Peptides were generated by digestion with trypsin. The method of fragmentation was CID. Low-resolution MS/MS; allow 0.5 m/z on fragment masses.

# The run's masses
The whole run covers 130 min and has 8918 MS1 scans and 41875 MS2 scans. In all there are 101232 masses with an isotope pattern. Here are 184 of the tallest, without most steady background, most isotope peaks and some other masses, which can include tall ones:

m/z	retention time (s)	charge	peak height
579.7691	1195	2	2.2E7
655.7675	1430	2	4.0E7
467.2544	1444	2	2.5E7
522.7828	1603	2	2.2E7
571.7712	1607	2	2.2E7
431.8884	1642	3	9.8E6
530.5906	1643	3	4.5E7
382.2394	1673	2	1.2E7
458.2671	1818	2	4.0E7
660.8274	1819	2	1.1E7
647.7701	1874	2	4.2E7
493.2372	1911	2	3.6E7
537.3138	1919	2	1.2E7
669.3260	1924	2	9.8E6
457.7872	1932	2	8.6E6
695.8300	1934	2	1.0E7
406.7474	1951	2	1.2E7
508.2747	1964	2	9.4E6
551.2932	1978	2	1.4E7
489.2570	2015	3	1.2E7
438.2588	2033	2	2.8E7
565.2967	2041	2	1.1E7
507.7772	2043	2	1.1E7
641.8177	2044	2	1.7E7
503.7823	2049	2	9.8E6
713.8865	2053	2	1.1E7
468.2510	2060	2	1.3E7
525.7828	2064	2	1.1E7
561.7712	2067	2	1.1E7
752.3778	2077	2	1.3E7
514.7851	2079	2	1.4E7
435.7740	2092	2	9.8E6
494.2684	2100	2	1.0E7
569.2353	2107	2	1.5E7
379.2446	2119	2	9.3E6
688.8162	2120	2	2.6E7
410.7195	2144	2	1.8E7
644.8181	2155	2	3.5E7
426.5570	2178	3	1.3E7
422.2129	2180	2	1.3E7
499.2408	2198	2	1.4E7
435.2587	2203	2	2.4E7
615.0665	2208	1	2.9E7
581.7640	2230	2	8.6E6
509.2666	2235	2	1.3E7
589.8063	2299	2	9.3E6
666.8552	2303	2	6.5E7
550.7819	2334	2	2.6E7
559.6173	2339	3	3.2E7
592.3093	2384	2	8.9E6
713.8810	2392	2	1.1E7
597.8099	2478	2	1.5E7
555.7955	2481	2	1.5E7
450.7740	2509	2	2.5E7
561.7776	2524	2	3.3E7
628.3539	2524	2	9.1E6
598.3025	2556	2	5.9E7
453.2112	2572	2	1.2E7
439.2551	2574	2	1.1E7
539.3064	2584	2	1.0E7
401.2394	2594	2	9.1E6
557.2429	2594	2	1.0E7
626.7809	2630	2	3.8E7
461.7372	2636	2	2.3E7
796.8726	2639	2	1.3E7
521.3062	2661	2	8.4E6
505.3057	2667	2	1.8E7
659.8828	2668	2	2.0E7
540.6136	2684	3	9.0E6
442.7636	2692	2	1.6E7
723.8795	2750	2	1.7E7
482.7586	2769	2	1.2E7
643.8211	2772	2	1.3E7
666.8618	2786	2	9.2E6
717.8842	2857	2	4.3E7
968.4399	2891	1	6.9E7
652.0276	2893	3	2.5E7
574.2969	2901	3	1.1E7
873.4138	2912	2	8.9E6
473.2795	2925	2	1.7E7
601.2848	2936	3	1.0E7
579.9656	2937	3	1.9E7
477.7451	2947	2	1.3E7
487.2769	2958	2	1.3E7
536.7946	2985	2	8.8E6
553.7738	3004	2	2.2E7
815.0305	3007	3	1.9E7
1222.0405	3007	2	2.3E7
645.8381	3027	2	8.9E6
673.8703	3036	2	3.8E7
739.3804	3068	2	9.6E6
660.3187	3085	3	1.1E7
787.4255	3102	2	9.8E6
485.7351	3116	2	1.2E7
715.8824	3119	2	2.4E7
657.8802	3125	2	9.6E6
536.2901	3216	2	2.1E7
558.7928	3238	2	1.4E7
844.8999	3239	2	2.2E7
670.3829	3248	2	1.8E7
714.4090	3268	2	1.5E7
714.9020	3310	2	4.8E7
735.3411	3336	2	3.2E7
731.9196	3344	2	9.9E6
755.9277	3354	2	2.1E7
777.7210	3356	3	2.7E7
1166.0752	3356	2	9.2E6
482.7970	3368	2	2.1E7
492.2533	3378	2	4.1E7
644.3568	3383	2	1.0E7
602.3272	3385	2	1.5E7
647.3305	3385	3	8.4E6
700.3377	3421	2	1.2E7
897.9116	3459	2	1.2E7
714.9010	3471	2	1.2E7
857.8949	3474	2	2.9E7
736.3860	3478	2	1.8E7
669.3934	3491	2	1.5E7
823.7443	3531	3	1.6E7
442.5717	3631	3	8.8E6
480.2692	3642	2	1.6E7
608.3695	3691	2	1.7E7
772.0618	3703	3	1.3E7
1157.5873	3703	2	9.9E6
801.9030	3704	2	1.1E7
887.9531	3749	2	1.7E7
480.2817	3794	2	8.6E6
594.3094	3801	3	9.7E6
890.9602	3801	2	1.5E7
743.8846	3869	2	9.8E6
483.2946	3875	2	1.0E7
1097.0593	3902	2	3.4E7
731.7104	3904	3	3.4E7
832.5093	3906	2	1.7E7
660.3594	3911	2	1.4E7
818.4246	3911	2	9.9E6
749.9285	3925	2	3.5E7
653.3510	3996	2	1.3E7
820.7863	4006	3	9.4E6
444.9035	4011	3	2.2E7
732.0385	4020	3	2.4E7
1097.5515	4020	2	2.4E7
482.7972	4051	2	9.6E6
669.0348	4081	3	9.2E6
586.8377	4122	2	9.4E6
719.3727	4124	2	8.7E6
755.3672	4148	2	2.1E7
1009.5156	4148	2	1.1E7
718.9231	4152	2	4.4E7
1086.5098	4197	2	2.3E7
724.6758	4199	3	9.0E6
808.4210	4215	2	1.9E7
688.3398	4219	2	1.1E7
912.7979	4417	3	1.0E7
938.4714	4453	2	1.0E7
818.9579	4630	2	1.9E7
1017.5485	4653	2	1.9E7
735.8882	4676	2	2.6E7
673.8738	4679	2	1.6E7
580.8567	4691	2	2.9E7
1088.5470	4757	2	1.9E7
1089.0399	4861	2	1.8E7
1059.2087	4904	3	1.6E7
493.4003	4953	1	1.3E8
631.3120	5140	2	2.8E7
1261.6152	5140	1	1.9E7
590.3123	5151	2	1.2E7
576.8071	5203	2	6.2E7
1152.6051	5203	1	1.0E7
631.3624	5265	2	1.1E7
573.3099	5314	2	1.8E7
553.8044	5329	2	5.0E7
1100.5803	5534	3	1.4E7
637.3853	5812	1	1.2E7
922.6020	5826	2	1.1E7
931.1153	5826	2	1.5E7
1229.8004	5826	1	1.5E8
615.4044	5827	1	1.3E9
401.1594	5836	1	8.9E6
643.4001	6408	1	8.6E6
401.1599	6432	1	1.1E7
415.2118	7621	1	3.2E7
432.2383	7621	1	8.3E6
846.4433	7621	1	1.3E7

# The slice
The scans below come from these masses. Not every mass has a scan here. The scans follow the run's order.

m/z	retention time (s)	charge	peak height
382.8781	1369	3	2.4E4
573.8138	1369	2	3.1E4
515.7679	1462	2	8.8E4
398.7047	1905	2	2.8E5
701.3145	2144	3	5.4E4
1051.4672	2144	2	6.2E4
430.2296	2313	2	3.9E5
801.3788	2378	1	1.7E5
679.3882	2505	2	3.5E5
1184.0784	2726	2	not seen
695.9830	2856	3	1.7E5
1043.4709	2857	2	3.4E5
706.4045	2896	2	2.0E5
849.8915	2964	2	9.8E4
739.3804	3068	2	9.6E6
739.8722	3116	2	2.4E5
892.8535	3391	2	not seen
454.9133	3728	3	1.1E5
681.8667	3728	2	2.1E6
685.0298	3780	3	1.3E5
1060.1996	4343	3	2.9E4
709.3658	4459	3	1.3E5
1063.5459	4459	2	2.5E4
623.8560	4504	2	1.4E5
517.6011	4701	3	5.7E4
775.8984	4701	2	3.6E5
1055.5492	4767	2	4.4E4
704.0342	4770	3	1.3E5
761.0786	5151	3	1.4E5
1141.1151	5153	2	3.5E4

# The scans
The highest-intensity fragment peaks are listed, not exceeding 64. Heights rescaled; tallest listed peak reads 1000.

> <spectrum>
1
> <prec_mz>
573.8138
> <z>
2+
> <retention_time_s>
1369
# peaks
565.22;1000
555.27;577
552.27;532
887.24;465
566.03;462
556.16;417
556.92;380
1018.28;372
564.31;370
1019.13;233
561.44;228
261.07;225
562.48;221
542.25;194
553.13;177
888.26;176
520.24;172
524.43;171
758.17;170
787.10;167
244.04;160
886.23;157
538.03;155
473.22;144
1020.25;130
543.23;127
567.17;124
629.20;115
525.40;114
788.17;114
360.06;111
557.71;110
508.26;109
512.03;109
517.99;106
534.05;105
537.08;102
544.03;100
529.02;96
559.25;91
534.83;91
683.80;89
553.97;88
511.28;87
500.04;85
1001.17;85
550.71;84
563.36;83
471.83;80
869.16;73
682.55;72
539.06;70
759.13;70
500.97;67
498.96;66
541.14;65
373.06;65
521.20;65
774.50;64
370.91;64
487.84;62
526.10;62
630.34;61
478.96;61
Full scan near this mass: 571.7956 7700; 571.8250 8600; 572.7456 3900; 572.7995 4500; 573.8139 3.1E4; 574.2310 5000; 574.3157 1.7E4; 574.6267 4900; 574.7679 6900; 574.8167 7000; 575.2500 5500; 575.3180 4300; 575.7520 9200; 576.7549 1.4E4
Candidates:
1. KMEEGVIVNK (confidence 99%)
Peaks accounted for: 261.07 -> y2 +NK, 360.06 -> y3 +V, 473.22 -> y4 +I, 629.20 -> y6 +GV, 758.17 -> y7 +E, 887.24 -> y8 +E, 1018.28 -> y9 +M, 517.99 -> b4, 787.10 -> b7 +GVI, 886.23 -> b8 +V, 370.91 -> b3-H2O, 500.04 -> b4-H2O, 564.31 -> precursor-H2O(2+), 630.34 -> y6 M+1, 759.13 -> y7 M+1, 888.26 -> y8 M+1, 1019.13 -> y9 M+1

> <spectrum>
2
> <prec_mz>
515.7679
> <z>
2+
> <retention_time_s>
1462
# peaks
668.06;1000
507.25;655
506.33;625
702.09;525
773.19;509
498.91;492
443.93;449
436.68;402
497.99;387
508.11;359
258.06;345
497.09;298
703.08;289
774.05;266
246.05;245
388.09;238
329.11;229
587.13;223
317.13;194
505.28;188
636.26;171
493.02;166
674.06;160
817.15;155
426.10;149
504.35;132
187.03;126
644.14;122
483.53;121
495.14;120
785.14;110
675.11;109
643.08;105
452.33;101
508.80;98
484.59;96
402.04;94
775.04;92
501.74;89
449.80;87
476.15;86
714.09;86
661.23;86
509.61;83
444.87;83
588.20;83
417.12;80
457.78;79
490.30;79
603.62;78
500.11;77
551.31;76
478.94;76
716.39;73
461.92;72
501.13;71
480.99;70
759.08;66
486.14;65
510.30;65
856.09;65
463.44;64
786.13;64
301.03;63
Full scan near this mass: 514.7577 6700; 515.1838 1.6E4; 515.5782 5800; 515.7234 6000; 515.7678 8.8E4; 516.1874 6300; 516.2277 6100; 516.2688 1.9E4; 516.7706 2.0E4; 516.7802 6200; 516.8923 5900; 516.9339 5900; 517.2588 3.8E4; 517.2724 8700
Candidates:
1. SGLADAQAAAR (confidence 99%)
Peaks accounted for: 246.05 -> y2 +AR, 317.13 -> y3 +A, 388.09 -> y4 +A, 587.13 -> y6 +AQ, 702.09 -> y7 +D, 773.19 -> y8 +A, 258.06 -> b3 +SGL, 329.11 -> b4 +A, 643.08 -> b7 +DAQ, 714.09 -> b8 +A, 785.14 -> b9 +A, 856.09 -> b10 +A, 426.10 -> b5-H2O, 497.09 -> b6-H2O, 301.03 -> a4, 443.93 -> b5 or y9(2+), 506.33 -> precursor-H2O(2+), 588.20 -> y6 M+1, 703.08 -> y7 M+1, 774.05 -> y8 M+1, 786.13 -> b9 M+1

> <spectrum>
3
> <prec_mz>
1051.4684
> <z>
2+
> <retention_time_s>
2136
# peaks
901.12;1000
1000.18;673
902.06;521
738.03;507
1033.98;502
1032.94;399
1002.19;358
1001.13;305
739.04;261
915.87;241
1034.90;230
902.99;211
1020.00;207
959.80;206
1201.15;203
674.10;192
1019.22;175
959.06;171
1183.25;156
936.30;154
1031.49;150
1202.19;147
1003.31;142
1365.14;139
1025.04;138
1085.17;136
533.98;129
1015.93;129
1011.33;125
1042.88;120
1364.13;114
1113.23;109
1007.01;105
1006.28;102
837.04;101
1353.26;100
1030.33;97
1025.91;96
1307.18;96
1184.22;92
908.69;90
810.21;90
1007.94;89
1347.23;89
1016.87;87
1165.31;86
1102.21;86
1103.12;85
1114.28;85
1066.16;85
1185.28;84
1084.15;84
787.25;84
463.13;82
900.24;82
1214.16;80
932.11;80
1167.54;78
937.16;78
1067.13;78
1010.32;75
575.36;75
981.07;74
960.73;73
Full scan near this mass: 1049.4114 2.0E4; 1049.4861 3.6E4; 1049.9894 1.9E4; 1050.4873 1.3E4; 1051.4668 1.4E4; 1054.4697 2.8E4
Candidates:
1. IASSNGNDETIVYGM(+15.99)AQC(+57.02)R (confidence 99%)
Peaks accounted for: 463.13 -> y3 +QC(+57.02)R, 533.98 -> y4 +A, 738.03 -> y6 +GM(+15.99), 901.12 -> y7 +Y, 1000.18 -> y8 +V, 1113.23 -> y9 +I, 1214.16 -> y10 +T, 915.87 -> y16(2+), 1102.21 -> b11, 1085.17 -> b11-NH3, 1183.25 -> b12-H2O, 739.04 -> y6 M+1, 902.06 -> y7 M+1, 1001.13 -> y8 M+1, 1114.28 -> y9 M+1, 1184.22 -> b12-H2O M+1

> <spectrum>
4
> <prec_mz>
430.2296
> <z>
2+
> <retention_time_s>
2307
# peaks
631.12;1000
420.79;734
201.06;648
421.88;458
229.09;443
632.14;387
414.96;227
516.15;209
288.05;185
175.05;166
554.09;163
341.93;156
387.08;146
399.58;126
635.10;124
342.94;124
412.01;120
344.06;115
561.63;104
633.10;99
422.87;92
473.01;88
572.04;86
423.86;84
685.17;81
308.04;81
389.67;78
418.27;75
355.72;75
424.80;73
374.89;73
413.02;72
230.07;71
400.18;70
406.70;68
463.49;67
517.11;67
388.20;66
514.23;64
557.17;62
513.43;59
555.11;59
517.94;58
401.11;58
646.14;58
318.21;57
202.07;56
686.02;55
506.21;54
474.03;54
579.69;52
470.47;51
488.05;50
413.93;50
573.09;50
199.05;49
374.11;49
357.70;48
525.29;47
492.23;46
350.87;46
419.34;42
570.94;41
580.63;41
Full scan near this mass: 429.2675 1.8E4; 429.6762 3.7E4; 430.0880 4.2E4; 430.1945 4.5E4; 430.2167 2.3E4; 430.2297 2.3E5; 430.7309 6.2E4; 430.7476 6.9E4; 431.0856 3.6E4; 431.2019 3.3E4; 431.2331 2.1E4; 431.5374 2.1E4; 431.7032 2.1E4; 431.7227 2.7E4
Candidates:
1. DLDEVIR (confidence 60%)
2. something else (confidence 40%)
Peaks accounted for: 175.05 -> y1 +R, 288.05 -> y2 +I, 387.08 -> y3 +V, 516.15 -> y4 +E, 631.12 -> y5 +D, 229.09 -> b2 +DL, 473.01 -> b4 +DE, 572.04 -> b5 +V, 685.17 -> b6 +I, 554.09 -> b5-H2O, 201.06 -> a2, 420.79 -> precursor-H2O(2+), 517.11 -> y4 M+1, 555.11 -> b5-H2O M+1, 632.14 -> y5 M+1

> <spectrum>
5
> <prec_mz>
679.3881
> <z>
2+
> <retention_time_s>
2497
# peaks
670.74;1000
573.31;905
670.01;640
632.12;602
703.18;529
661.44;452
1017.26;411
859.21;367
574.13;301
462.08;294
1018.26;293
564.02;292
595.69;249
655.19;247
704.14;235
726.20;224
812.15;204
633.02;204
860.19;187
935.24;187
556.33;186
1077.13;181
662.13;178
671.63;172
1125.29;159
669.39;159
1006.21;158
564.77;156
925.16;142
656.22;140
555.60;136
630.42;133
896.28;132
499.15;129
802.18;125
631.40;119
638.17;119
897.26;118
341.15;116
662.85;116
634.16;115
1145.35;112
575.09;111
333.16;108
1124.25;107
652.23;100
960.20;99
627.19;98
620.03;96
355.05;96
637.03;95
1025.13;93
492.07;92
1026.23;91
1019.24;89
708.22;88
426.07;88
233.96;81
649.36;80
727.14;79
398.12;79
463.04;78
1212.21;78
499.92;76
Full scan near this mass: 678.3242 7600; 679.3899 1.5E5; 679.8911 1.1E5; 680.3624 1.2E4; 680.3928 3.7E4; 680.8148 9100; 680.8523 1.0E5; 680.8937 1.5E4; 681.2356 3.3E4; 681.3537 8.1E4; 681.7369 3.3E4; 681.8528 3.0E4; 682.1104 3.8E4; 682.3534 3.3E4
Candidates:
1. VLQGTGVAGIEVSK (confidence 99%)
Peaks accounted for: 233.96 -> y2 +SK, 333.16 -> y3 +V, 462.08 -> y4 +E, 632.12 -> y6 +GI, 703.18 -> y7 +A, 802.18 -> y8 +V, 859.21 -> y9 +G, 960.20 -> y10 +T, 1017.26 -> y11 +G, 1145.35 -> y12 +Q, 573.31 -> y12(2+), 341.15 -> b3 +VLQ, 398.12 -> b4 +G, 499.15 -> b5 +T, 655.19 -> b7 +GV, 726.20 -> b8 +A, 896.28 -> b10 +GI, 638.17 -> b7-NH3, 708.22 -> b8-H2O, 627.19 -> a7, 670.01 -> precursor-H2O(2+), 463.04 -> y4 M+1, 633.02 -> y6 M+1, 656.22 -> b7 M+1, 704.14 -> y7 M+1, 727.14 -> b8 M+1, 860.19 -> y9 M+1, 1018.26 -> y11 M+1

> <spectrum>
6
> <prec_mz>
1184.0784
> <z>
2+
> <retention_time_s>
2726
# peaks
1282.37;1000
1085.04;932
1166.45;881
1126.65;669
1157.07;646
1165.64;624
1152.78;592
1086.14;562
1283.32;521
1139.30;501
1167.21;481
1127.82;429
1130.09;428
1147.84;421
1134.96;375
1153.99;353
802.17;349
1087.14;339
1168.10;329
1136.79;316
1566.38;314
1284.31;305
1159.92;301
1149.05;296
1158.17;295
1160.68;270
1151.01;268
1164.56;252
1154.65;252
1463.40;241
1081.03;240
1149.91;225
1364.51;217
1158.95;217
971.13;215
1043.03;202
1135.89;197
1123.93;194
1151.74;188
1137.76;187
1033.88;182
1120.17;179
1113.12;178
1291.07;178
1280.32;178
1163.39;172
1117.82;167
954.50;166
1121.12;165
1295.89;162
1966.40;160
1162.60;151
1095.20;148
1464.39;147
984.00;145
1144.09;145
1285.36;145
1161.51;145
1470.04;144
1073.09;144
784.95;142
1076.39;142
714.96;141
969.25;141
Candidates:
1. DGEHEFSPADPVTEVNIKPGTK (confidence 90%)
Peaks accounted for: 1282.37 -> y12, 1126.65 -> y21(2+), 714.96 -> b6, 802.17 -> b7 +S, 1085.04 -> b10 +PAD, 1086.14 -> b10 M+1, 1283.32 -> y12 M+1

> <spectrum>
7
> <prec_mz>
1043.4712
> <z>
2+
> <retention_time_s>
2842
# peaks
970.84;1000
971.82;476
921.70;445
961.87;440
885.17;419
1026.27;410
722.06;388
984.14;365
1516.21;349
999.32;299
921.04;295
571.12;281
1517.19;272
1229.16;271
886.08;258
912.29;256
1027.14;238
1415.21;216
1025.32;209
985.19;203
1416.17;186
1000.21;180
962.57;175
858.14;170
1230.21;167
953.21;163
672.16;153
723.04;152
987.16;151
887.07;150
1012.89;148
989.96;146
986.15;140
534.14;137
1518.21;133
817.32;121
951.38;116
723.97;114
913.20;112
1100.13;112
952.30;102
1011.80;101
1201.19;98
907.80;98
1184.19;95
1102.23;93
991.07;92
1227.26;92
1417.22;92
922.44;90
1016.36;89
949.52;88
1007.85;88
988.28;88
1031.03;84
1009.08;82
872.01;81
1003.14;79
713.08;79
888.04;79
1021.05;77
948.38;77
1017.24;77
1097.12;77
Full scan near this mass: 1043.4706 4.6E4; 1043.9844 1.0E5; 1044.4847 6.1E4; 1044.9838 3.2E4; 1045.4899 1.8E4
Compared with scan 3, this peptide measures about 15.99 Da lighter. The peaks in common include scan 3's b11 and y4. Moved by the same mass, divided by the ion's charge: scan 3's y6 to 722.06, y7 to 885.17, y8 to 984.14, y9 to 1097.12, y16(2+) to 907.80.
Candidates:
1. IASSNGNDETIVYGMAQC(+57.02)R (confidence 99%)
Peaks accounted for: 534.14 -> y4, 722.06 -> y6 +GM, 885.17 -> y7 +Y, 984.14 -> y8 +V, 1097.12 -> y9 +I, 907.80 -> y16(2+), 951.38 -> y17(2+) +S, 1102.23 -> b11, 1201.19 -> b12 +V, 723.04 -> y6 M+1, 886.08 -> y7 M+1, 985.19 -> y8 M+1

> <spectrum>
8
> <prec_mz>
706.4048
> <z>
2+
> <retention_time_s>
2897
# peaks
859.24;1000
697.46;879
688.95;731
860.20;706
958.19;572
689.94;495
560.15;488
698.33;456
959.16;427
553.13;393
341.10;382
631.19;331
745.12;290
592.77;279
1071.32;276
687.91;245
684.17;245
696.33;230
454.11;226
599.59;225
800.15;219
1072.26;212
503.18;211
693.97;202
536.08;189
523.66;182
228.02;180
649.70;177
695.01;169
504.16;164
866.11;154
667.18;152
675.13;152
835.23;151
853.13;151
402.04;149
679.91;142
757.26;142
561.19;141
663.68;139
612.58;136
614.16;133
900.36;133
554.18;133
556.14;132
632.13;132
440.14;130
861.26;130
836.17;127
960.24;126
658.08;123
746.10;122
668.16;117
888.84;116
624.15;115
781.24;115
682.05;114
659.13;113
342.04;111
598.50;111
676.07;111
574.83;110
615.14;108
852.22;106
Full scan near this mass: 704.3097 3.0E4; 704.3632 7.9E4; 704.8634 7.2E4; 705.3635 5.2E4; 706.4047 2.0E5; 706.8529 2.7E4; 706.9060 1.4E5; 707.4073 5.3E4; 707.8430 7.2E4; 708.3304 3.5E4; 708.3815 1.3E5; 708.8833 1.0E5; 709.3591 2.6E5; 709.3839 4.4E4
Candidates:
1. LNILVNNAGTNIR (confidence 99%)
Peaks accounted for: 402.04 -> y3 +NIR, 503.18 -> y4 +T, 560.15 -> y5 +G, 631.19 -> y6 +A, 745.12 -> y7 +N, 859.24 -> y8 +N, 958.19 -> y9 +V, 1071.32 -> y10 +L, 592.77 -> y11(2+) +I, 649.70 -> y12(2+) +N, 228.02 -> b2 +LN, 341.10 -> b3 +I, 454.11 -> b4 +L, 553.13 -> b5 +V, 667.18 -> b6 +N, 781.24 -> b7 +N, 852.22 -> b8 +A, 614.16 -> y6-NH3, 835.23 -> b8-NH3, 536.08 -> b5-NH3 or y10(2+), 697.46 -> precursor-H2O(2+), 554.18 -> b5 M+1, 561.19 -> y5 M+1, 632.13 -> y6 M+1, 746.10 -> y7 M+1, 860.20 -> y8 M+1, 959.16 -> y9 M+1, 1072.26 -> y10 M+1

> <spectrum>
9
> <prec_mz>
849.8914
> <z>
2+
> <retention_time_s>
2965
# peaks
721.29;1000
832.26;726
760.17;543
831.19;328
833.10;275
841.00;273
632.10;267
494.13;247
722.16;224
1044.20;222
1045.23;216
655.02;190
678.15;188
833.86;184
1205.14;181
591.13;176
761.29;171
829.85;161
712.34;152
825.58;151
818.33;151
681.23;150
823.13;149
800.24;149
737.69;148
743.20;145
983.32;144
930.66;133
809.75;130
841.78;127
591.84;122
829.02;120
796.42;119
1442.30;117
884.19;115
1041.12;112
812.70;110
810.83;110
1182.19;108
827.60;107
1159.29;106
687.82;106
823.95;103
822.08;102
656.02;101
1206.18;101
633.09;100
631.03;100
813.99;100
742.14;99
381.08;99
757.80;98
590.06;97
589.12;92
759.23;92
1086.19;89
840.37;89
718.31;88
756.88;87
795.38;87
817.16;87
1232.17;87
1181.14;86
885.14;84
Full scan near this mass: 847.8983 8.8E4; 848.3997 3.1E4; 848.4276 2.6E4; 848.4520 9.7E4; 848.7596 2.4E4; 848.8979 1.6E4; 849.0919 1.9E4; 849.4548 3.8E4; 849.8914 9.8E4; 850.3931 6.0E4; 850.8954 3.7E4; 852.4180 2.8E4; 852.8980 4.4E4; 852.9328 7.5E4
Candidates:
1. (+42.01)-GSAPYHGQSYDLSFK (confidence 95%)
Peaks accounted for: 381.08 -> y3 +SFK, 494.13 -> y4 +L, 1044.20 -> y9, 1181.14 -> y10 +H, 721.29 -> y12(2+) +PY, 756.88 -> y13(2+) +A, 800.24 -> y14(2+) +S, 655.02 -> b6, 1205.14 -> b11, 822.08 -> b8-H2O, 823.13 -> b8-NH3, 591.13 -> y5-H2O or y10(2+), 656.02 -> b6 M+1, 823.95 -> b8-NH3 M+1, 1206.18 -> b11 M+1

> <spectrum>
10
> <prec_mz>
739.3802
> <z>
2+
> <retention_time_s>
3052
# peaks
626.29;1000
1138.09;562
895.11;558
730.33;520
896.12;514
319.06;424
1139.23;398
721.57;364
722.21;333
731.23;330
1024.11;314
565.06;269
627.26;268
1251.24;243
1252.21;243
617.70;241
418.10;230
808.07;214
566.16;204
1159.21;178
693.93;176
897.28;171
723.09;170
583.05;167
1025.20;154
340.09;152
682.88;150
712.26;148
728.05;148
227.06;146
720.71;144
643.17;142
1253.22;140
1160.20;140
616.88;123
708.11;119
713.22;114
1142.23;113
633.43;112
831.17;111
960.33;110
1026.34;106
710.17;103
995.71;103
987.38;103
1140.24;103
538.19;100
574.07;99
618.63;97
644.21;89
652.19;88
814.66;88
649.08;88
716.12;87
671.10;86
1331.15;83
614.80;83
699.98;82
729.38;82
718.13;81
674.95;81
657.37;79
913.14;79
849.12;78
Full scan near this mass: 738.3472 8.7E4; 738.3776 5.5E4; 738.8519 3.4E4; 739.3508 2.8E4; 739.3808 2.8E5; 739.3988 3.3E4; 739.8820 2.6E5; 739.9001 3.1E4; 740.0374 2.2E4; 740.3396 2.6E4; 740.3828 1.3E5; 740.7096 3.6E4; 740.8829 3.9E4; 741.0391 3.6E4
Candidates:
1. LLLNESNEFVGDK (confidence 99%)
Peaks accounted for: 319.06 -> y3 +GDK, 418.10 -> y4 +V, 693.93 -> y6 +EF, 808.07 -> y7 +N, 895.11 -> y8 +S, 1024.11 -> y9 +E, 1138.09 -> y10 +N, 1251.24 -> y11 +L, 626.29 -> y11(2+), 682.88 -> y12(2+) +L, 227.06 -> b2 +LL, 340.09 -> b3 +L, 583.05 -> b5 +NE, 913.14 -> b8 +SNE, 1159.21 -> b10 +FV, 652.19 -> b6-H2O, 1142.23 -> b10-NH3, 565.06 -> y5 or b5-H2O, 730.33 -> precursor-H2O(2+), 1025.20 -> y9 M+1, 1139.23 -> y10 M+1, 1160.20 -> b10 M+1

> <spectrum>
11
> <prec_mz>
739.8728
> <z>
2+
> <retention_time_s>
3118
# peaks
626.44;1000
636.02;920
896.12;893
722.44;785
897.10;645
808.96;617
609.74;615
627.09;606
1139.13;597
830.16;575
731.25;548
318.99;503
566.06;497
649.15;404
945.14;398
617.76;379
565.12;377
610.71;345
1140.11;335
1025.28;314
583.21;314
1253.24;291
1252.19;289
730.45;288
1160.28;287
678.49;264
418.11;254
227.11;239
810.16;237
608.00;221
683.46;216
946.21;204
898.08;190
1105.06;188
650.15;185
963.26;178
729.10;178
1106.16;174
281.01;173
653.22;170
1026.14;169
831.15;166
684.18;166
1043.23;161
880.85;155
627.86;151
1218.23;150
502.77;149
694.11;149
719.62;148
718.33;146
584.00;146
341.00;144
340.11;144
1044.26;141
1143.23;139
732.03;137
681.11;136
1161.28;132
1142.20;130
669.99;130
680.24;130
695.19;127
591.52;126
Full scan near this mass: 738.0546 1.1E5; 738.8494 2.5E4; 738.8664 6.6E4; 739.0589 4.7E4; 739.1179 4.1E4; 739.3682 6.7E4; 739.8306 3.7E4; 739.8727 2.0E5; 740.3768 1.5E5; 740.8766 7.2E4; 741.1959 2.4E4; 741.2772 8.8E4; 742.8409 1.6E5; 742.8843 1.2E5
Against scan 10, this peptide measures about 0.99 Da heavier. The peaks in common include scan 10's b2, b3, b5, y3, y4, y6 and y11(2+).
Candidates:
1. LLLNESN(+0.98)EFVGDK (confidence 90%)
Peaks accounted for: 318.99 -> y3 +GDK, 418.11 -> y4 +V, 565.12 -> y5 +F, 694.11 -> y6 +E, 808.96 -> y7 +N(+0.98), 896.12 -> y8 +S, 1025.28 -> y9 +E, 1139.13 -> y10 +N, 1252.19 -> y11 +L, 626.44 -> y11(2+), 227.11 -> b2 +LL, 340.11 -> b3 +L, 583.21 -> b5 +NE, 669.99 -> b6 +S, 1160.28 -> b10, 566.06 -> b5-NH3, 653.22 -> b6-NH3, 1043.23 -> b9-H2O, 1142.20 -> b10-H2O, 1143.23 -> b10-NH3, 730.45 -> precursor-H2O(2+), 810.16 -> y7 M+1, 897.10 -> y8 M+1, 1026.14 -> y9 M+1, 1140.11 -> y10 M+1, 1161.28 -> b10 M+1

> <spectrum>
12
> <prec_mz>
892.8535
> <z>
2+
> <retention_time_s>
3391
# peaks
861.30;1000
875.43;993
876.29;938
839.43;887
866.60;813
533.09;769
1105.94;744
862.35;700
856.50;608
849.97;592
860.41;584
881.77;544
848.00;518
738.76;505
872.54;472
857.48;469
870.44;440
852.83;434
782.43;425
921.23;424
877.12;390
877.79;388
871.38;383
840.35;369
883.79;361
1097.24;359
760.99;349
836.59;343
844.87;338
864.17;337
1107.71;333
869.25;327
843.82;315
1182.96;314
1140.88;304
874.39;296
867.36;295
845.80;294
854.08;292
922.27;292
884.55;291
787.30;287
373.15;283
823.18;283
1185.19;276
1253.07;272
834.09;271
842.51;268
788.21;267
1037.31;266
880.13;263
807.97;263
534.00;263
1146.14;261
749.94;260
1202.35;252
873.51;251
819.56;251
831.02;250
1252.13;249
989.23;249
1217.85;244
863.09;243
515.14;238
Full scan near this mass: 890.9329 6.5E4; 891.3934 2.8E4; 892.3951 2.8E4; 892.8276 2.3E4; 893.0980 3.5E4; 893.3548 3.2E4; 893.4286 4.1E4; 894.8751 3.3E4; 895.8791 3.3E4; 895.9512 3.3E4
Candidates:
1. GYSYMDFC(+57.02)EVC(+57.02)PEK (confidence 30%)
2. something else (confidence 70%)
Peaks accounted for: 373.15 -> y3 +PEK, 533.09 -> y4 +C(+57.02), 921.23 -> y7 +C(+57.02)EV, 515.14 -> y4-H2O, 864.17 -> b7 or y13(2+), 883.79 -> precursor-H2O(2+), 534.00 -> y4 M+1, 922.27 -> y7 M+1

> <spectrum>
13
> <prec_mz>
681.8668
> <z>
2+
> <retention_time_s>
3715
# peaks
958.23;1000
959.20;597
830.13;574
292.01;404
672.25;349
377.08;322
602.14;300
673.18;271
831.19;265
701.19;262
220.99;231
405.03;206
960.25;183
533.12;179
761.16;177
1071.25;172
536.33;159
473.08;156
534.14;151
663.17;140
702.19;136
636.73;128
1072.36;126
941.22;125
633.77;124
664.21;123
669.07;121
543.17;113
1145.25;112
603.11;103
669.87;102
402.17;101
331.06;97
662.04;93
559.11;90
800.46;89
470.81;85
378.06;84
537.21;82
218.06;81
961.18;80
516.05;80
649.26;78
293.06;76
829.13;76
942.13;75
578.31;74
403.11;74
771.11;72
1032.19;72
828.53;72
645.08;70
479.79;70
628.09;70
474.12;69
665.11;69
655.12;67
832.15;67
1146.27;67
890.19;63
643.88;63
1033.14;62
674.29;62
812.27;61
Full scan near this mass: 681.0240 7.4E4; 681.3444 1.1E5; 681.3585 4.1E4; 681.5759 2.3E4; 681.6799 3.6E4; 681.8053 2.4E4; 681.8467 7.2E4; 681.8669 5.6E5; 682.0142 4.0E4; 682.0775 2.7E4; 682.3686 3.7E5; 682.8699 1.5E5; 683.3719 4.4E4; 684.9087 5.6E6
Candidates:
1. YGAIQEVEAAIAK (confidence 99%)
Peaks accounted for: 218.06 -> y2 +AK, 331.06 -> y3 +I, 402.17 -> y4 +A, 473.08 -> y5 +A, 602.14 -> y6 +E, 701.19 -> y7 +V, 830.13 -> y8 +E, 958.23 -> y9 +Q, 479.79 -> y9(2+), 1071.25 -> y10 +I, 536.33 -> y10(2+), 220.99 -> b2 +YG, 292.01 -> b3 +A, 405.03 -> b4 +I, 533.12 -> b5 +Q, 662.04 -> b6 +E, 761.16 -> b7 +V, 890.19 -> b8 +E, 1032.19 -> b10 +AA, 1145.25 -> b11 +I, 812.27 -> y8-H2O, 941.22 -> y9-NH3, 516.05 -> b5-NH3, 645.08 -> b6-NH3, 377.08 -> a4, 603.11 -> y6 M+1, 702.19 -> y7 M+1, 831.19 -> y8 M+1, 942.13 -> y9-NH3 M+1, 959.20 -> y9 M+1, 1072.36 -> y10 M+1, 1146.27 -> b11 M+1

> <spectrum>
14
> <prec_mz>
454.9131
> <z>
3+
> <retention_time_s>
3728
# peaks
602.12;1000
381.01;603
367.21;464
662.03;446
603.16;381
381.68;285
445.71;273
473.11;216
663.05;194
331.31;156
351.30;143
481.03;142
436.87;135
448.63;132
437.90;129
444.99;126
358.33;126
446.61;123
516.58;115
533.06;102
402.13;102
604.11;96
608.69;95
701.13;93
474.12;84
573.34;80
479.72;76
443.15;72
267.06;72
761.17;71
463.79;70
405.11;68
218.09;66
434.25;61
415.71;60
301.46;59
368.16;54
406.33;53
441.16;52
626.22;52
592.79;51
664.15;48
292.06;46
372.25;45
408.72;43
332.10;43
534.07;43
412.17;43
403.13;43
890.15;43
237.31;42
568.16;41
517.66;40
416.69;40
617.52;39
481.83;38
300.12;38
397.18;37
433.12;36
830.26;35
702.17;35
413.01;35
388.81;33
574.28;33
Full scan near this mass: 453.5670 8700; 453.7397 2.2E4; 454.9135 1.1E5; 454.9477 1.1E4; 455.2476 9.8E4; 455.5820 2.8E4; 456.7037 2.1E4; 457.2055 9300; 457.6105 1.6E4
The same neutral mass as scan 13, in a different charge state and at about the same time. Recurring here: scan 13's b8, y2, y4, y5, y6, y7, y8 and y9(2+).
Candidates:
1. YGAIQEVEAAIAK (confidence 99%)
Peaks accounted for: 218.09 -> y2 +AK, 402.13 -> y4 +AI, 473.11 -> y5 +A, 602.12 -> y6 +E, 301.46 -> y6(2+), 701.13 -> y7 +V, 351.30 -> y7(2+), 830.26 -> y8 +E, 415.71 -> y8(2+), 479.72 -> y9(2+) +Q, 292.06 -> b3 +YGA, 405.11 -> b4 +I, 533.06 -> b5 +Q, 662.03 -> b6 +E, 761.17 -> b7 +V, 381.01 -> b7(2+), 890.15 -> b8 +E, 445.71 -> b8(2+), 481.03 -> b9(2+) +A, 516.58 -> b10(2+) +A, 608.69 -> b12(2+) +IA, 474.12 -> y5 M+1, 534.07 -> b5 M+1, 603.16 -> y6 M+1, 663.05 -> b6 M+1, 702.17 -> y7 M+1

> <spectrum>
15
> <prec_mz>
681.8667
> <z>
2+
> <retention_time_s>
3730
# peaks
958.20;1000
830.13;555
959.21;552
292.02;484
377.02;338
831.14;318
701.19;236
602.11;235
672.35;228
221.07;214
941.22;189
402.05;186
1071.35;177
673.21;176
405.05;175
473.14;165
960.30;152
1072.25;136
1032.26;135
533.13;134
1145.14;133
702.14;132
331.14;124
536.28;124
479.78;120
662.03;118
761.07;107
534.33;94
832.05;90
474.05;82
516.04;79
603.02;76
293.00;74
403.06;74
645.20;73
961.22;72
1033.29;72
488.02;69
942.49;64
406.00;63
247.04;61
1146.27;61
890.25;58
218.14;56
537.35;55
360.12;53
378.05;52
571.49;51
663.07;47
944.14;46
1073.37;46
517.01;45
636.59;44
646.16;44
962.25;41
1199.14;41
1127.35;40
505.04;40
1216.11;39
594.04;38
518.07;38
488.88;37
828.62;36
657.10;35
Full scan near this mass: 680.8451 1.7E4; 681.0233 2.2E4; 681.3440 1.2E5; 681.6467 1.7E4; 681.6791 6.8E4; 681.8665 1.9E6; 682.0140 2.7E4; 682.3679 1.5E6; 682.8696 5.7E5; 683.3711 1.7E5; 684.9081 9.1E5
The same precursor as scan 13 and at about the same time. Shared peaks include scan 13's y5, y6, y7, y8, y9, y9(2+), y10 and y10(2+).
Candidates:
1. YGAIQEVEAAIAK (confidence 99%)
Peaks accounted for: 331.14 -> y3 +IAK, 402.05 -> y4 +A, 473.14 -> y5 +A, 602.11 -> y6 +E, 701.19 -> y7 +V, 830.13 -> y8 +E, 958.20 -> y9 +Q, 479.78 -> y9(2+), 1071.35 -> y10 +I, 536.28 -> y10(2+), 221.07 -> b2 +YG, 292.02 -> b3 +A, 405.05 -> b4 +I, 533.13 -> b5 +Q, 662.03 -> b6 +E, 761.07 -> b7 +V, 890.25 -> b8 +E, 1032.26 -> b10 +AA, 1145.14 -> b11 +I, 941.22 -> y9-NH3, 516.04 -> b5-NH3, 645.20 -> b6-NH3, 944.14 -> b9-NH3, 1127.35 -> b11-H2O, 377.02 -> a4, 505.04 -> a5, 406.00 -> b4 M+1, 603.02 -> y6 M+1, 663.07 -> b6 M+1, 702.14 -> y7 M+1, 831.14 -> y8 M+1, 959.21 -> y9 M+1, 1033.29 -> b10 M+1, 1072.25 -> y10 M+1, 1146.27 -> b11 M+1

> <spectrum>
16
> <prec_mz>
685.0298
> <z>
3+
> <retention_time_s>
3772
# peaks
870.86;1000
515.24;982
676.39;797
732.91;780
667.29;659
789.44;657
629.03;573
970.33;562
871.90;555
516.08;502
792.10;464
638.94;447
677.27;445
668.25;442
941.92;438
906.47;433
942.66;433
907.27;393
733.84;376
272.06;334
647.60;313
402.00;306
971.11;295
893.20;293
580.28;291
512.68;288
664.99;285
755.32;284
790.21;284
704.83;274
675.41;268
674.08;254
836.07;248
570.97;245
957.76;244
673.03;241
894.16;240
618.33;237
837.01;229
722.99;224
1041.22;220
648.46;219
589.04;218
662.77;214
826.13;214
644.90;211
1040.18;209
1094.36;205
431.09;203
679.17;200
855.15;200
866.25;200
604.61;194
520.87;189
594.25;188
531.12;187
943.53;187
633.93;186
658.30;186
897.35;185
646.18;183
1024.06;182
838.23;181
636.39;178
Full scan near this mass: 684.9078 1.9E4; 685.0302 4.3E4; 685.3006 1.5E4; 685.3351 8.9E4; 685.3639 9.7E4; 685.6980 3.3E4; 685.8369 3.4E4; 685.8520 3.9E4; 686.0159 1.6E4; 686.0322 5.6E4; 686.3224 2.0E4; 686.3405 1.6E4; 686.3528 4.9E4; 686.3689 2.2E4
Candidates:
1. LGAAYLGLHQYTEAIAAYK (confidence 99%)
Peaks accounted for: 636.39 -> y6, 515.24 -> y9(2+) +YTE, 704.83 -> y12(2+) +LHQ, 732.91 -> y13(2+) +G, 789.44 -> y14(2+) +L, 870.86 -> y15(2+) +Y, 906.47 -> y16(2+) +A, 941.92 -> y17(2+) +A, 970.33 -> y18(2+) +G, 646.18 -> b7, 512.68 -> b10(2+) +LHQ, 594.25 -> b11(2+) +Y, 644.90 -> b12(2+) +T, 618.33 -> y6-H2O or a7, 647.60 -> y18(3+) or y11(2+), 679.17 -> precursor-H2O(3+)

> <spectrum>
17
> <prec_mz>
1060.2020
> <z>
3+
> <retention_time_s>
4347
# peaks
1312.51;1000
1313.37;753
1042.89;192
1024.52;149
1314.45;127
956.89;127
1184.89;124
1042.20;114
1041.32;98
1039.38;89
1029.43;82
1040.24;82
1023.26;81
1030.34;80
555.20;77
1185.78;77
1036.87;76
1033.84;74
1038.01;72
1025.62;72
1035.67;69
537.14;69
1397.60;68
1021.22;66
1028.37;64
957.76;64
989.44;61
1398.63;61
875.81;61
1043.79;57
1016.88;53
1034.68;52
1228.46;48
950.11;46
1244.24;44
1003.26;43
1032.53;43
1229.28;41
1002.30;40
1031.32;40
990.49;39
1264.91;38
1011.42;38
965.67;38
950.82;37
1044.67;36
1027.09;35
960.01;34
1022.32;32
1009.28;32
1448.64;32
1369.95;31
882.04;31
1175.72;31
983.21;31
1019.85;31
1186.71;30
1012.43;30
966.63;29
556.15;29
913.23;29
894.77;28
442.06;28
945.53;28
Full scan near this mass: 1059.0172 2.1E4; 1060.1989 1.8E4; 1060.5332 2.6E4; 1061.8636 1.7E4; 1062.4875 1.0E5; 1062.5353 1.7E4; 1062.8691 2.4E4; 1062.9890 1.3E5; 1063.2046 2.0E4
Candidates:
1. VIATGLPASPGAAVGQVVFSADDAEEWHAQGK (confidence 85%)
2. something else (confidence 15%)
Peaks accounted for: 1184.89 -> y23(2+), 1312.51 -> y26(2+) +PAS, 1035.67 -> b12

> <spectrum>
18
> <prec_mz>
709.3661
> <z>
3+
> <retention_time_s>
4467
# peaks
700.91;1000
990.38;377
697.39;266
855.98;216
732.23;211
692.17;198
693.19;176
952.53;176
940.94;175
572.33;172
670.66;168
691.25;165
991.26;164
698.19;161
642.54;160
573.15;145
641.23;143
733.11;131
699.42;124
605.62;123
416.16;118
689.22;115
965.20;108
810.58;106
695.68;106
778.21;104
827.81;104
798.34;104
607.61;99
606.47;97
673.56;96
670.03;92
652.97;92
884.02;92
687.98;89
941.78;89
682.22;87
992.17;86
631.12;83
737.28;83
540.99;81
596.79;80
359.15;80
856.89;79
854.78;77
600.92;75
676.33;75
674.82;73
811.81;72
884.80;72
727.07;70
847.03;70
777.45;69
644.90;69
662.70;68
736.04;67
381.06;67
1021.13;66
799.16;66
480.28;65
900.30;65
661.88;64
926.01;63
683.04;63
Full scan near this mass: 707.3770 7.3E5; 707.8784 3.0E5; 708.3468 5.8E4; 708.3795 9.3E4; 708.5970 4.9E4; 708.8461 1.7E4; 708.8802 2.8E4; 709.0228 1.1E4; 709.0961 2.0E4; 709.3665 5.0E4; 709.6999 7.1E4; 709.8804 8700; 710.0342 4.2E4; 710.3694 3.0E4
Candidates:
1. AVSYM(+15.99)IAQC(+57.02)LGAIC(+57.02)GVGLVK (confidence 90%)
Peaks accounted for: 359.15 -> y3 +LVK, 416.16 -> y4 +G, 572.33 -> y6 +GV, 732.23 -> y7 +C(+57.02), 687.98 -> y13(2+), 605.62 -> b11(2+), 641.23 -> b12(2+) +A, 855.98 -> b16(2+), 940.94 -> b18(2+) +GL, 990.38 -> b19(2+) +V, 596.79 -> b11-H2O(2+), 733.11 -> y7 M+1

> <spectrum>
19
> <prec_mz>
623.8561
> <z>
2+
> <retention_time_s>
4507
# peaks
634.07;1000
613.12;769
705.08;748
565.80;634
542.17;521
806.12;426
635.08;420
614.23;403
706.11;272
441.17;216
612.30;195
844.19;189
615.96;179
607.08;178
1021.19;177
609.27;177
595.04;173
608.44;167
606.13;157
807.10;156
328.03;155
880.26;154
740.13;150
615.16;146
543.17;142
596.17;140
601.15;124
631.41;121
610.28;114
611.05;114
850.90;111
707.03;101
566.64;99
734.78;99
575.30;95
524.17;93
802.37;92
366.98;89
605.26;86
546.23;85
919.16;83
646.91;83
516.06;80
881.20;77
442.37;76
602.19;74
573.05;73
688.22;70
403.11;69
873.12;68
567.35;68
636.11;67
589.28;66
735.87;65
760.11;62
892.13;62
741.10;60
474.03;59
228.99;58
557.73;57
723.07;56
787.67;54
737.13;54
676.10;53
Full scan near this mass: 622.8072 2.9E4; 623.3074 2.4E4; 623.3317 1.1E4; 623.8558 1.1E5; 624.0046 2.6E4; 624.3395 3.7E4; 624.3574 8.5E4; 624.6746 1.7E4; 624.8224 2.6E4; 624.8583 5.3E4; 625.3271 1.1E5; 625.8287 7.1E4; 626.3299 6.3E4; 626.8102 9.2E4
Candidates:
1. TLLITAPGLGQY (confidence 55%)
2. something else (confidence 45%)
Peaks accounted for: 366.98 -> y3 +GQY, 634.07 -> y6 +PGL, 705.08 -> y7 +A, 806.12 -> y8 +T, 919.16 -> y9 +I, 328.03 -> b3 +TLL, 441.17 -> b4 +I, 542.17 -> b5 +T, 613.12 -> b6 +A, 880.26 -> b9 +PGL, 688.22 -> y7-NH3, 524.17 -> b5-H2O, 442.37 -> b4 M+1, 543.17 -> b5 M+1, 614.23 -> b6 M+1, 635.08 -> y6 M+1, 706.11 -> y7 M+1, 807.10 -> y8 M+1, 881.20 -> b9 M+1

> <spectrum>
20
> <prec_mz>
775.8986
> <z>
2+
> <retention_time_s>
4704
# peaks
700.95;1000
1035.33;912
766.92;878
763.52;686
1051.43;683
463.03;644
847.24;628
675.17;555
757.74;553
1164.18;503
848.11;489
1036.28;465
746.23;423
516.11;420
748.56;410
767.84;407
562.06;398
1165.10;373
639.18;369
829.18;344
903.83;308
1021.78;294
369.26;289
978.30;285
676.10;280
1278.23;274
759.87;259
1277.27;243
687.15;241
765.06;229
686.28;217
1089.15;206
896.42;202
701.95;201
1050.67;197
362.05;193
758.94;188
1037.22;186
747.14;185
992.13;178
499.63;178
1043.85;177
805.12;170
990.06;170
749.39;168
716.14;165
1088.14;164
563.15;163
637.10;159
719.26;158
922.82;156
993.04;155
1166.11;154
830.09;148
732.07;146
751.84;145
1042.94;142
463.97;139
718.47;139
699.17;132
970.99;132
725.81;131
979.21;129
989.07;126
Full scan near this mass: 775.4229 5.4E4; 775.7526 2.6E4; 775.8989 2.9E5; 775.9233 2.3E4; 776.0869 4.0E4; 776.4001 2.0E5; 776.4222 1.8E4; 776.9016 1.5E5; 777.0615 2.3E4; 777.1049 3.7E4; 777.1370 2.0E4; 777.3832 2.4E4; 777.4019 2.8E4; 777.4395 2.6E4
Candidates:
1. WSLEGMTALVTGGTK (confidence 99%)
Peaks accounted for: 362.05 -> y4, 463.03 -> y5 +T, 562.06 -> y6 +V, 675.17 -> y7 +L, 746.23 -> y8 +A, 847.24 -> y9 +T, 978.30 -> y10 +M, 1035.33 -> y11 +G, 639.18 -> y13(2+) +LE, 516.11 -> b4, 805.12 -> b7 +GMT, 766.92 -> precursor-H2O(2+), 463.97 -> y5 M+1, 563.15 -> y6 M+1, 747.14 -> y8 M+1, 979.21 -> y10 M+1, 1036.28 -> y11 M+1

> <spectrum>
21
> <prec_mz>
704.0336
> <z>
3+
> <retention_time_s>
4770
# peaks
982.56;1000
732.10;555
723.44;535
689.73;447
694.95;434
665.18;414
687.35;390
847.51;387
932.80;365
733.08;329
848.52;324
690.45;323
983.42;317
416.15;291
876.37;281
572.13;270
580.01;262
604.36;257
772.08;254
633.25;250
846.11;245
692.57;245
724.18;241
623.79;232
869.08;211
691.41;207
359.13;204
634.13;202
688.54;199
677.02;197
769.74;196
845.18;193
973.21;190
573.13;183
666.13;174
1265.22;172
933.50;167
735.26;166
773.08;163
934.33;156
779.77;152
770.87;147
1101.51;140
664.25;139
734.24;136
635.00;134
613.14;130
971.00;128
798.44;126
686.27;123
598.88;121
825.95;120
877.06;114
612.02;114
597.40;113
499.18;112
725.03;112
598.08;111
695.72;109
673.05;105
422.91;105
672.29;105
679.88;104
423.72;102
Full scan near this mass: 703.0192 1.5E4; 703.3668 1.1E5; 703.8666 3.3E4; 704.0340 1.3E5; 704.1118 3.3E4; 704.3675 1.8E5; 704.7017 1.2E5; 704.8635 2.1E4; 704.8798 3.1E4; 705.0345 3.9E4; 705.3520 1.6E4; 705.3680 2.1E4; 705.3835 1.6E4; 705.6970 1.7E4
Compared with scan 18, the neutral mass is about 16.00 Da lighter. Recurring here: scan 18's y3, y4, y6 and y7. Shifted by that mass, divided by the ion's charge: scan 18's b12(2+) to 633.25, b16(2+) to 847.51, b18(2+) to 932.80, b19(2+) to 982.56.
Candidates:
1. AVSYMIAQC(+57.02)LGAIC(+57.02)GVGLVK (confidence 90%)
Peaks accounted for: 359.13 -> y3 +LVK, 416.15 -> y4 +G, 572.13 -> y6 +GV, 732.10 -> y7 +C(+57.02), 623.79 -> y12(2+), 723.44 -> y14(2+) +AQ, 779.77 -> y15(2+) +I, 665.18 -> b6, 633.25 -> b12(2+), 689.73 -> b13(2+) +I, 769.74 -> b14(2+) +C(+57.02), 798.44 -> b15(2+) +G, 847.51 -> b16(2+) +V, 876.37 -> b17(2+) +G, 932.80 -> b18(2+) +L, 982.56 -> b19(2+) +V, 845.18 -> y8 or y16(2+), 973.21 -> y10 or b19-H2O(2+), 666.13 -> b6 M+1, 733.08 -> y7 M+1

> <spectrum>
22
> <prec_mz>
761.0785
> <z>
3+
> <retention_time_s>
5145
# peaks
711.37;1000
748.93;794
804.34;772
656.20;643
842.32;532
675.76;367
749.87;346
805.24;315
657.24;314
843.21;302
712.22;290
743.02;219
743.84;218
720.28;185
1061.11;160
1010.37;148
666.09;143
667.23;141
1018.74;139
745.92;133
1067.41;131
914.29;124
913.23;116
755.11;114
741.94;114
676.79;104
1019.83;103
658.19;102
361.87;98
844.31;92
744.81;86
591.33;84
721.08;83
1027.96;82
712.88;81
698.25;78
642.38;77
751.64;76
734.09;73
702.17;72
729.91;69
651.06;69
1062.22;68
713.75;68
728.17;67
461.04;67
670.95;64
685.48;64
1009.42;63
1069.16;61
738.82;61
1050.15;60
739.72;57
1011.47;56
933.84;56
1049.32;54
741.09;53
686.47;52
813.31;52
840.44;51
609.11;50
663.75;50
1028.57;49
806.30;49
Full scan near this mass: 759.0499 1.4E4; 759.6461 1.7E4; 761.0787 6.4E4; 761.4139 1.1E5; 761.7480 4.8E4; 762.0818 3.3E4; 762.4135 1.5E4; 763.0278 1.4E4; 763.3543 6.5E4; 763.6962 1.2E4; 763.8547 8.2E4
Candidates:
1. IIMGSVADYVMSTASVPVTIVK (confidence 90%)
Peaks accounted for: 656.20 -> y6, 842.32 -> y8 +SV, 913.23 -> y9 +A, 666.09 -> y13(2+), 933.84 -> y18(2+), 1027.96 -> y20(2+) +MG, 1049.32 -> b10, 720.28 -> b14(2+), 813.31 -> b16(2+) +SV, 675.76 -> b13-H2O(2+), 711.37 -> b14-H2O(2+), 804.34 -> b16-H2O(2+), 1018.74 -> b20(2+) or y20-H2O(2+), 657.24 -> y6 M+1, 843.21 -> y8 M+1

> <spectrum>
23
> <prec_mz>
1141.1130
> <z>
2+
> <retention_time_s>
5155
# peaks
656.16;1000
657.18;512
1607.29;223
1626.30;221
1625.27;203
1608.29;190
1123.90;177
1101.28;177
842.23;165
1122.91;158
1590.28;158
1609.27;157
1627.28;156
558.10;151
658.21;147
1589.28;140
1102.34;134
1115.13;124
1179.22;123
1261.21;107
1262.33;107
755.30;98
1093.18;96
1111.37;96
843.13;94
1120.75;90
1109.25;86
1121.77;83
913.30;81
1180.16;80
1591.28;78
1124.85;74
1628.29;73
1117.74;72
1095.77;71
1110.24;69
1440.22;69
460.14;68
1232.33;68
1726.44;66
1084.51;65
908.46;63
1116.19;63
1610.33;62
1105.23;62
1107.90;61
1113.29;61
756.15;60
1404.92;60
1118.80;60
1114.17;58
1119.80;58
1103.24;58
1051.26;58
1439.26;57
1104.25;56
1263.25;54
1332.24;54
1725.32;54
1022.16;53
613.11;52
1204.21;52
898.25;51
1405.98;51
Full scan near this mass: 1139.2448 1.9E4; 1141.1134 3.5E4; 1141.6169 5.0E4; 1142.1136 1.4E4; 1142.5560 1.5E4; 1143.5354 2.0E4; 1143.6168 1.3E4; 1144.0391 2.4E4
The same neutral mass as scan 22, at another charge and at about the same time. Shared peaks include scan 22's y6, y8 and y9.
Candidates:
1. IIMGSVADYVMSTASVPVTIVK (confidence 90%)
Peaks accounted for: 460.14 -> y4, 656.16 -> y6 +PV, 755.30 -> y7 +V, 842.23 -> y8 +S, 913.30 -> y9 +A, 1101.28 -> y11 +ST, 1232.33 -> y12 +M, 657.18 -> y6 M+1, 756.15 -> y7 M+1, 843.13 -> y8 M+1, 1102.34 -> y11 M+1

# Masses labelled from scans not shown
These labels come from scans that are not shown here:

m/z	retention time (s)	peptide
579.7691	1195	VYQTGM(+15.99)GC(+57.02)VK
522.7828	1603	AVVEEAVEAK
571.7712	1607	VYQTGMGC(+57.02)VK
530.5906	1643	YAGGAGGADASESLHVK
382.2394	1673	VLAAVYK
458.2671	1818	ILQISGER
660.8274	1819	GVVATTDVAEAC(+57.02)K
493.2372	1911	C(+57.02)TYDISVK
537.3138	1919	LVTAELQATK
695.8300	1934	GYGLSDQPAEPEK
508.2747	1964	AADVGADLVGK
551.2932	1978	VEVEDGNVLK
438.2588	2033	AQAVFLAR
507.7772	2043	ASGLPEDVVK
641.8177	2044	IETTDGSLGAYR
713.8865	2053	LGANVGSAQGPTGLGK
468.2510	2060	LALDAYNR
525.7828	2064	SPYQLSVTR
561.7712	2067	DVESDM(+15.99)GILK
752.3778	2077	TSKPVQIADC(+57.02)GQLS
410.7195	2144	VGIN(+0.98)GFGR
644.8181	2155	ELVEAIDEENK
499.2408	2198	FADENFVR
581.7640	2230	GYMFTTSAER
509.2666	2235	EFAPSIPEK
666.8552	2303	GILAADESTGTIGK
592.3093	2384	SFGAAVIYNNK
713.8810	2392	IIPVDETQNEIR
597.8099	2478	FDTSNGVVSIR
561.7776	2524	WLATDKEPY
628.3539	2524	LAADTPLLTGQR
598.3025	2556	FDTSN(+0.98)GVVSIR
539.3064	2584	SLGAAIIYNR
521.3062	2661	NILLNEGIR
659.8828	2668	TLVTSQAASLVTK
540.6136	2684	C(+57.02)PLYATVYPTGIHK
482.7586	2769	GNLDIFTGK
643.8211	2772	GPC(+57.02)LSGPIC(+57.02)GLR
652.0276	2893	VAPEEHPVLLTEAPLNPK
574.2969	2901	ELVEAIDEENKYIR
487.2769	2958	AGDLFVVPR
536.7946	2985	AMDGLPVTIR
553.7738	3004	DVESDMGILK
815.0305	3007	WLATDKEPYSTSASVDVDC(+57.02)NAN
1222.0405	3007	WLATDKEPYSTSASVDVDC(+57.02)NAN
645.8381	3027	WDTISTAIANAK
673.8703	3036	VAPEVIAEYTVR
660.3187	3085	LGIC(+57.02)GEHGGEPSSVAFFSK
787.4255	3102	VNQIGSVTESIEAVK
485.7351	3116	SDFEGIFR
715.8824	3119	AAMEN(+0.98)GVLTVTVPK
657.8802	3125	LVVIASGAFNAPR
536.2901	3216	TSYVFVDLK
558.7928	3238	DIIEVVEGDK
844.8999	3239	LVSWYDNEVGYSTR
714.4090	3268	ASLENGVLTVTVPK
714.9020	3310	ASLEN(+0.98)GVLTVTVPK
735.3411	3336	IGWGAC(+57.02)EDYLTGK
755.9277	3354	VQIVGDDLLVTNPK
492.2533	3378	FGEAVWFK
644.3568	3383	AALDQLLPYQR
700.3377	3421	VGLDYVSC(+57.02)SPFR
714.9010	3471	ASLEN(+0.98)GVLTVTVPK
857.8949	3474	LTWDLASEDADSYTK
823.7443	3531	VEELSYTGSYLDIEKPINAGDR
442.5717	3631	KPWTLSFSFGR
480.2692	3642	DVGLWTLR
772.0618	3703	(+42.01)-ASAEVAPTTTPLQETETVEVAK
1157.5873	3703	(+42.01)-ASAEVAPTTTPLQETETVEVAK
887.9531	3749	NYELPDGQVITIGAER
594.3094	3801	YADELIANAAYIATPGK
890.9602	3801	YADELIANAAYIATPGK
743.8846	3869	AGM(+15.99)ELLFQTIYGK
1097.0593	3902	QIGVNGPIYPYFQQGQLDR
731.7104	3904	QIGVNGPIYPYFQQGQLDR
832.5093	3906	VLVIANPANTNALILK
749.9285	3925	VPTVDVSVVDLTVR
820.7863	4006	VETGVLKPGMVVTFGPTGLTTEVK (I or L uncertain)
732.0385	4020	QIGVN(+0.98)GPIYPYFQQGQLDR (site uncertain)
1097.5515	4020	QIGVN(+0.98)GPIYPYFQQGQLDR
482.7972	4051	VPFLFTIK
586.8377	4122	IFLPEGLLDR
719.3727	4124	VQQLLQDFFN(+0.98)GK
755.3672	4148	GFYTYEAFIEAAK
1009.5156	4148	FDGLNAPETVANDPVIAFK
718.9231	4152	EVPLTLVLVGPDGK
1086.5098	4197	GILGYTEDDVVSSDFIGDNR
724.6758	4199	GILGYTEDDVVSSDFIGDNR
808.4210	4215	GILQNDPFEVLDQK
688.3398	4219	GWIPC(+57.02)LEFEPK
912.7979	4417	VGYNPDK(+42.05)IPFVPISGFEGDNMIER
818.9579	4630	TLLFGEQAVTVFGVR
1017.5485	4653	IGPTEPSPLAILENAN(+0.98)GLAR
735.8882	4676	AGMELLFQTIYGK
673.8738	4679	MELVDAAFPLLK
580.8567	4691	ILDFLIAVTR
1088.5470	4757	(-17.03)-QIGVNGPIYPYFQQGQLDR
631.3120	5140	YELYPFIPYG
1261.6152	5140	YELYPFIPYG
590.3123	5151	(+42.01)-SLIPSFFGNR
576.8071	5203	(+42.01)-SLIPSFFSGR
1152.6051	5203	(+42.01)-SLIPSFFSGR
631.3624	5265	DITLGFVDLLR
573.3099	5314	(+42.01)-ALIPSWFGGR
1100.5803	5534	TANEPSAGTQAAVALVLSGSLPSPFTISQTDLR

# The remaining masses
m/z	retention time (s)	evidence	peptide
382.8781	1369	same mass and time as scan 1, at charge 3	KMEEGVIVNK
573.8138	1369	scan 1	KMEEGVIVNK
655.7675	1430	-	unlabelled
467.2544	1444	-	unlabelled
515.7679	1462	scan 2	SGLADAQAAAR
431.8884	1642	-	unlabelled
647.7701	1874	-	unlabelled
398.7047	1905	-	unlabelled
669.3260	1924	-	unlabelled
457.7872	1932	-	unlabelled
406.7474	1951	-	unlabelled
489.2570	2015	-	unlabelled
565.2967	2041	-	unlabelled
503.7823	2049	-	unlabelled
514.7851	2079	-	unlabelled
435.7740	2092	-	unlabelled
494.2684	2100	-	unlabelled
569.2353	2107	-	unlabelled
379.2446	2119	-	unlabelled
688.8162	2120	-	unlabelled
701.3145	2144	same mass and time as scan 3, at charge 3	IASSNGNDETIVYGM(+15.99)AQC(+57.02)R
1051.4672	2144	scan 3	IASSNGNDETIVYGM(+15.99)AQC(+57.02)R
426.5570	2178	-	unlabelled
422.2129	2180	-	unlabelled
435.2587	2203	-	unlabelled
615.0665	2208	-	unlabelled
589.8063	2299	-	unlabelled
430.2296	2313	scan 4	DLDEVIR (uncertain)
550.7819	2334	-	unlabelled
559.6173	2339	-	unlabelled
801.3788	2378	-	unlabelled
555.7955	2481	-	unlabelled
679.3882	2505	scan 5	VLQGTGVAGIEVSK
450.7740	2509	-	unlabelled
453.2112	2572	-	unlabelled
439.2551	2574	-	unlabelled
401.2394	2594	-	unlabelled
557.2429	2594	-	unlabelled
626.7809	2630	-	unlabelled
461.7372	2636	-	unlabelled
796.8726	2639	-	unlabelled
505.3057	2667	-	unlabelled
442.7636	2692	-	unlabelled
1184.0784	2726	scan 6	DGEHEFSPADPVTEVNIKPGTK
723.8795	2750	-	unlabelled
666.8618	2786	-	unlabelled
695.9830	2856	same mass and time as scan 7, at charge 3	IASSNGNDETIVYGMAQC(+57.02)R
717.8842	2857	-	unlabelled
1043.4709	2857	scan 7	IASSNGNDETIVYGMAQC(+57.02)R
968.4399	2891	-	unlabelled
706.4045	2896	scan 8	LNILVNNAGTNIR
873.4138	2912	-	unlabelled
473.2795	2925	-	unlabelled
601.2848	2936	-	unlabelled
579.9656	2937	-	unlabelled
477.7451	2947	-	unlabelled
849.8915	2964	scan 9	(+42.01)-GSAPYHGQSYDLSFK
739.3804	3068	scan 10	LLLNESNEFVGDK
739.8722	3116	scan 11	LLLNESN(+0.98)EFVGDK
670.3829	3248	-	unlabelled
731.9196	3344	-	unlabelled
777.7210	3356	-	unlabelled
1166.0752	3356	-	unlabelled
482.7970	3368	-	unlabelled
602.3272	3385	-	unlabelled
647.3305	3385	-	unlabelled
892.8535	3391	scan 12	GYSYMDFC(+57.02)EVC(+57.02)PEK (only a guess)
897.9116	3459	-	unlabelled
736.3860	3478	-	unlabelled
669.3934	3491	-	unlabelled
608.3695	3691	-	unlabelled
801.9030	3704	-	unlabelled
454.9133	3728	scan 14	YGAIQEVEAAIAK
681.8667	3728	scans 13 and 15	YGAIQEVEAAIAK
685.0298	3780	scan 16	LGAAYLGLHQYTEAIAAYK
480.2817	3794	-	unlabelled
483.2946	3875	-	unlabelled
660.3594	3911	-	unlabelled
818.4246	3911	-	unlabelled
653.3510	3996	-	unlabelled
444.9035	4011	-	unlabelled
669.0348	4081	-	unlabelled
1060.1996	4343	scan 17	VIATGLPASPGAAVGQVVFSADDAEEWHAQGK
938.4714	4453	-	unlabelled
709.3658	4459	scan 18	AVSYM(+15.99)IAQC(+57.02)LGAIC(+57.02)GVGLVK
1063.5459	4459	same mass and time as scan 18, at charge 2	AVSYM(+15.99)IAQC(+57.02)LGAIC(+57.02)GVGLVK
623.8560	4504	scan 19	TLLITAPGLGQY (uncertain)
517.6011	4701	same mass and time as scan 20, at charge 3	WSLEGMTALVTGGTK
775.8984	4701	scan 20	WSLEGMTALVTGGTK
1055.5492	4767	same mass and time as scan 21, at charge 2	AVSYMIAQC(+57.02)LGAIC(+57.02)GVGLVK
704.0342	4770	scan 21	AVSYMIAQC(+57.02)LGAIC(+57.02)GVGLVK
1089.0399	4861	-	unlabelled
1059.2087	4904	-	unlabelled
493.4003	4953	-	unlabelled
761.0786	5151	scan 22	IIMGSVADYVMSTASVPVTIVK
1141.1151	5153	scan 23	IIMGSVADYVMSTASVPVTIVK
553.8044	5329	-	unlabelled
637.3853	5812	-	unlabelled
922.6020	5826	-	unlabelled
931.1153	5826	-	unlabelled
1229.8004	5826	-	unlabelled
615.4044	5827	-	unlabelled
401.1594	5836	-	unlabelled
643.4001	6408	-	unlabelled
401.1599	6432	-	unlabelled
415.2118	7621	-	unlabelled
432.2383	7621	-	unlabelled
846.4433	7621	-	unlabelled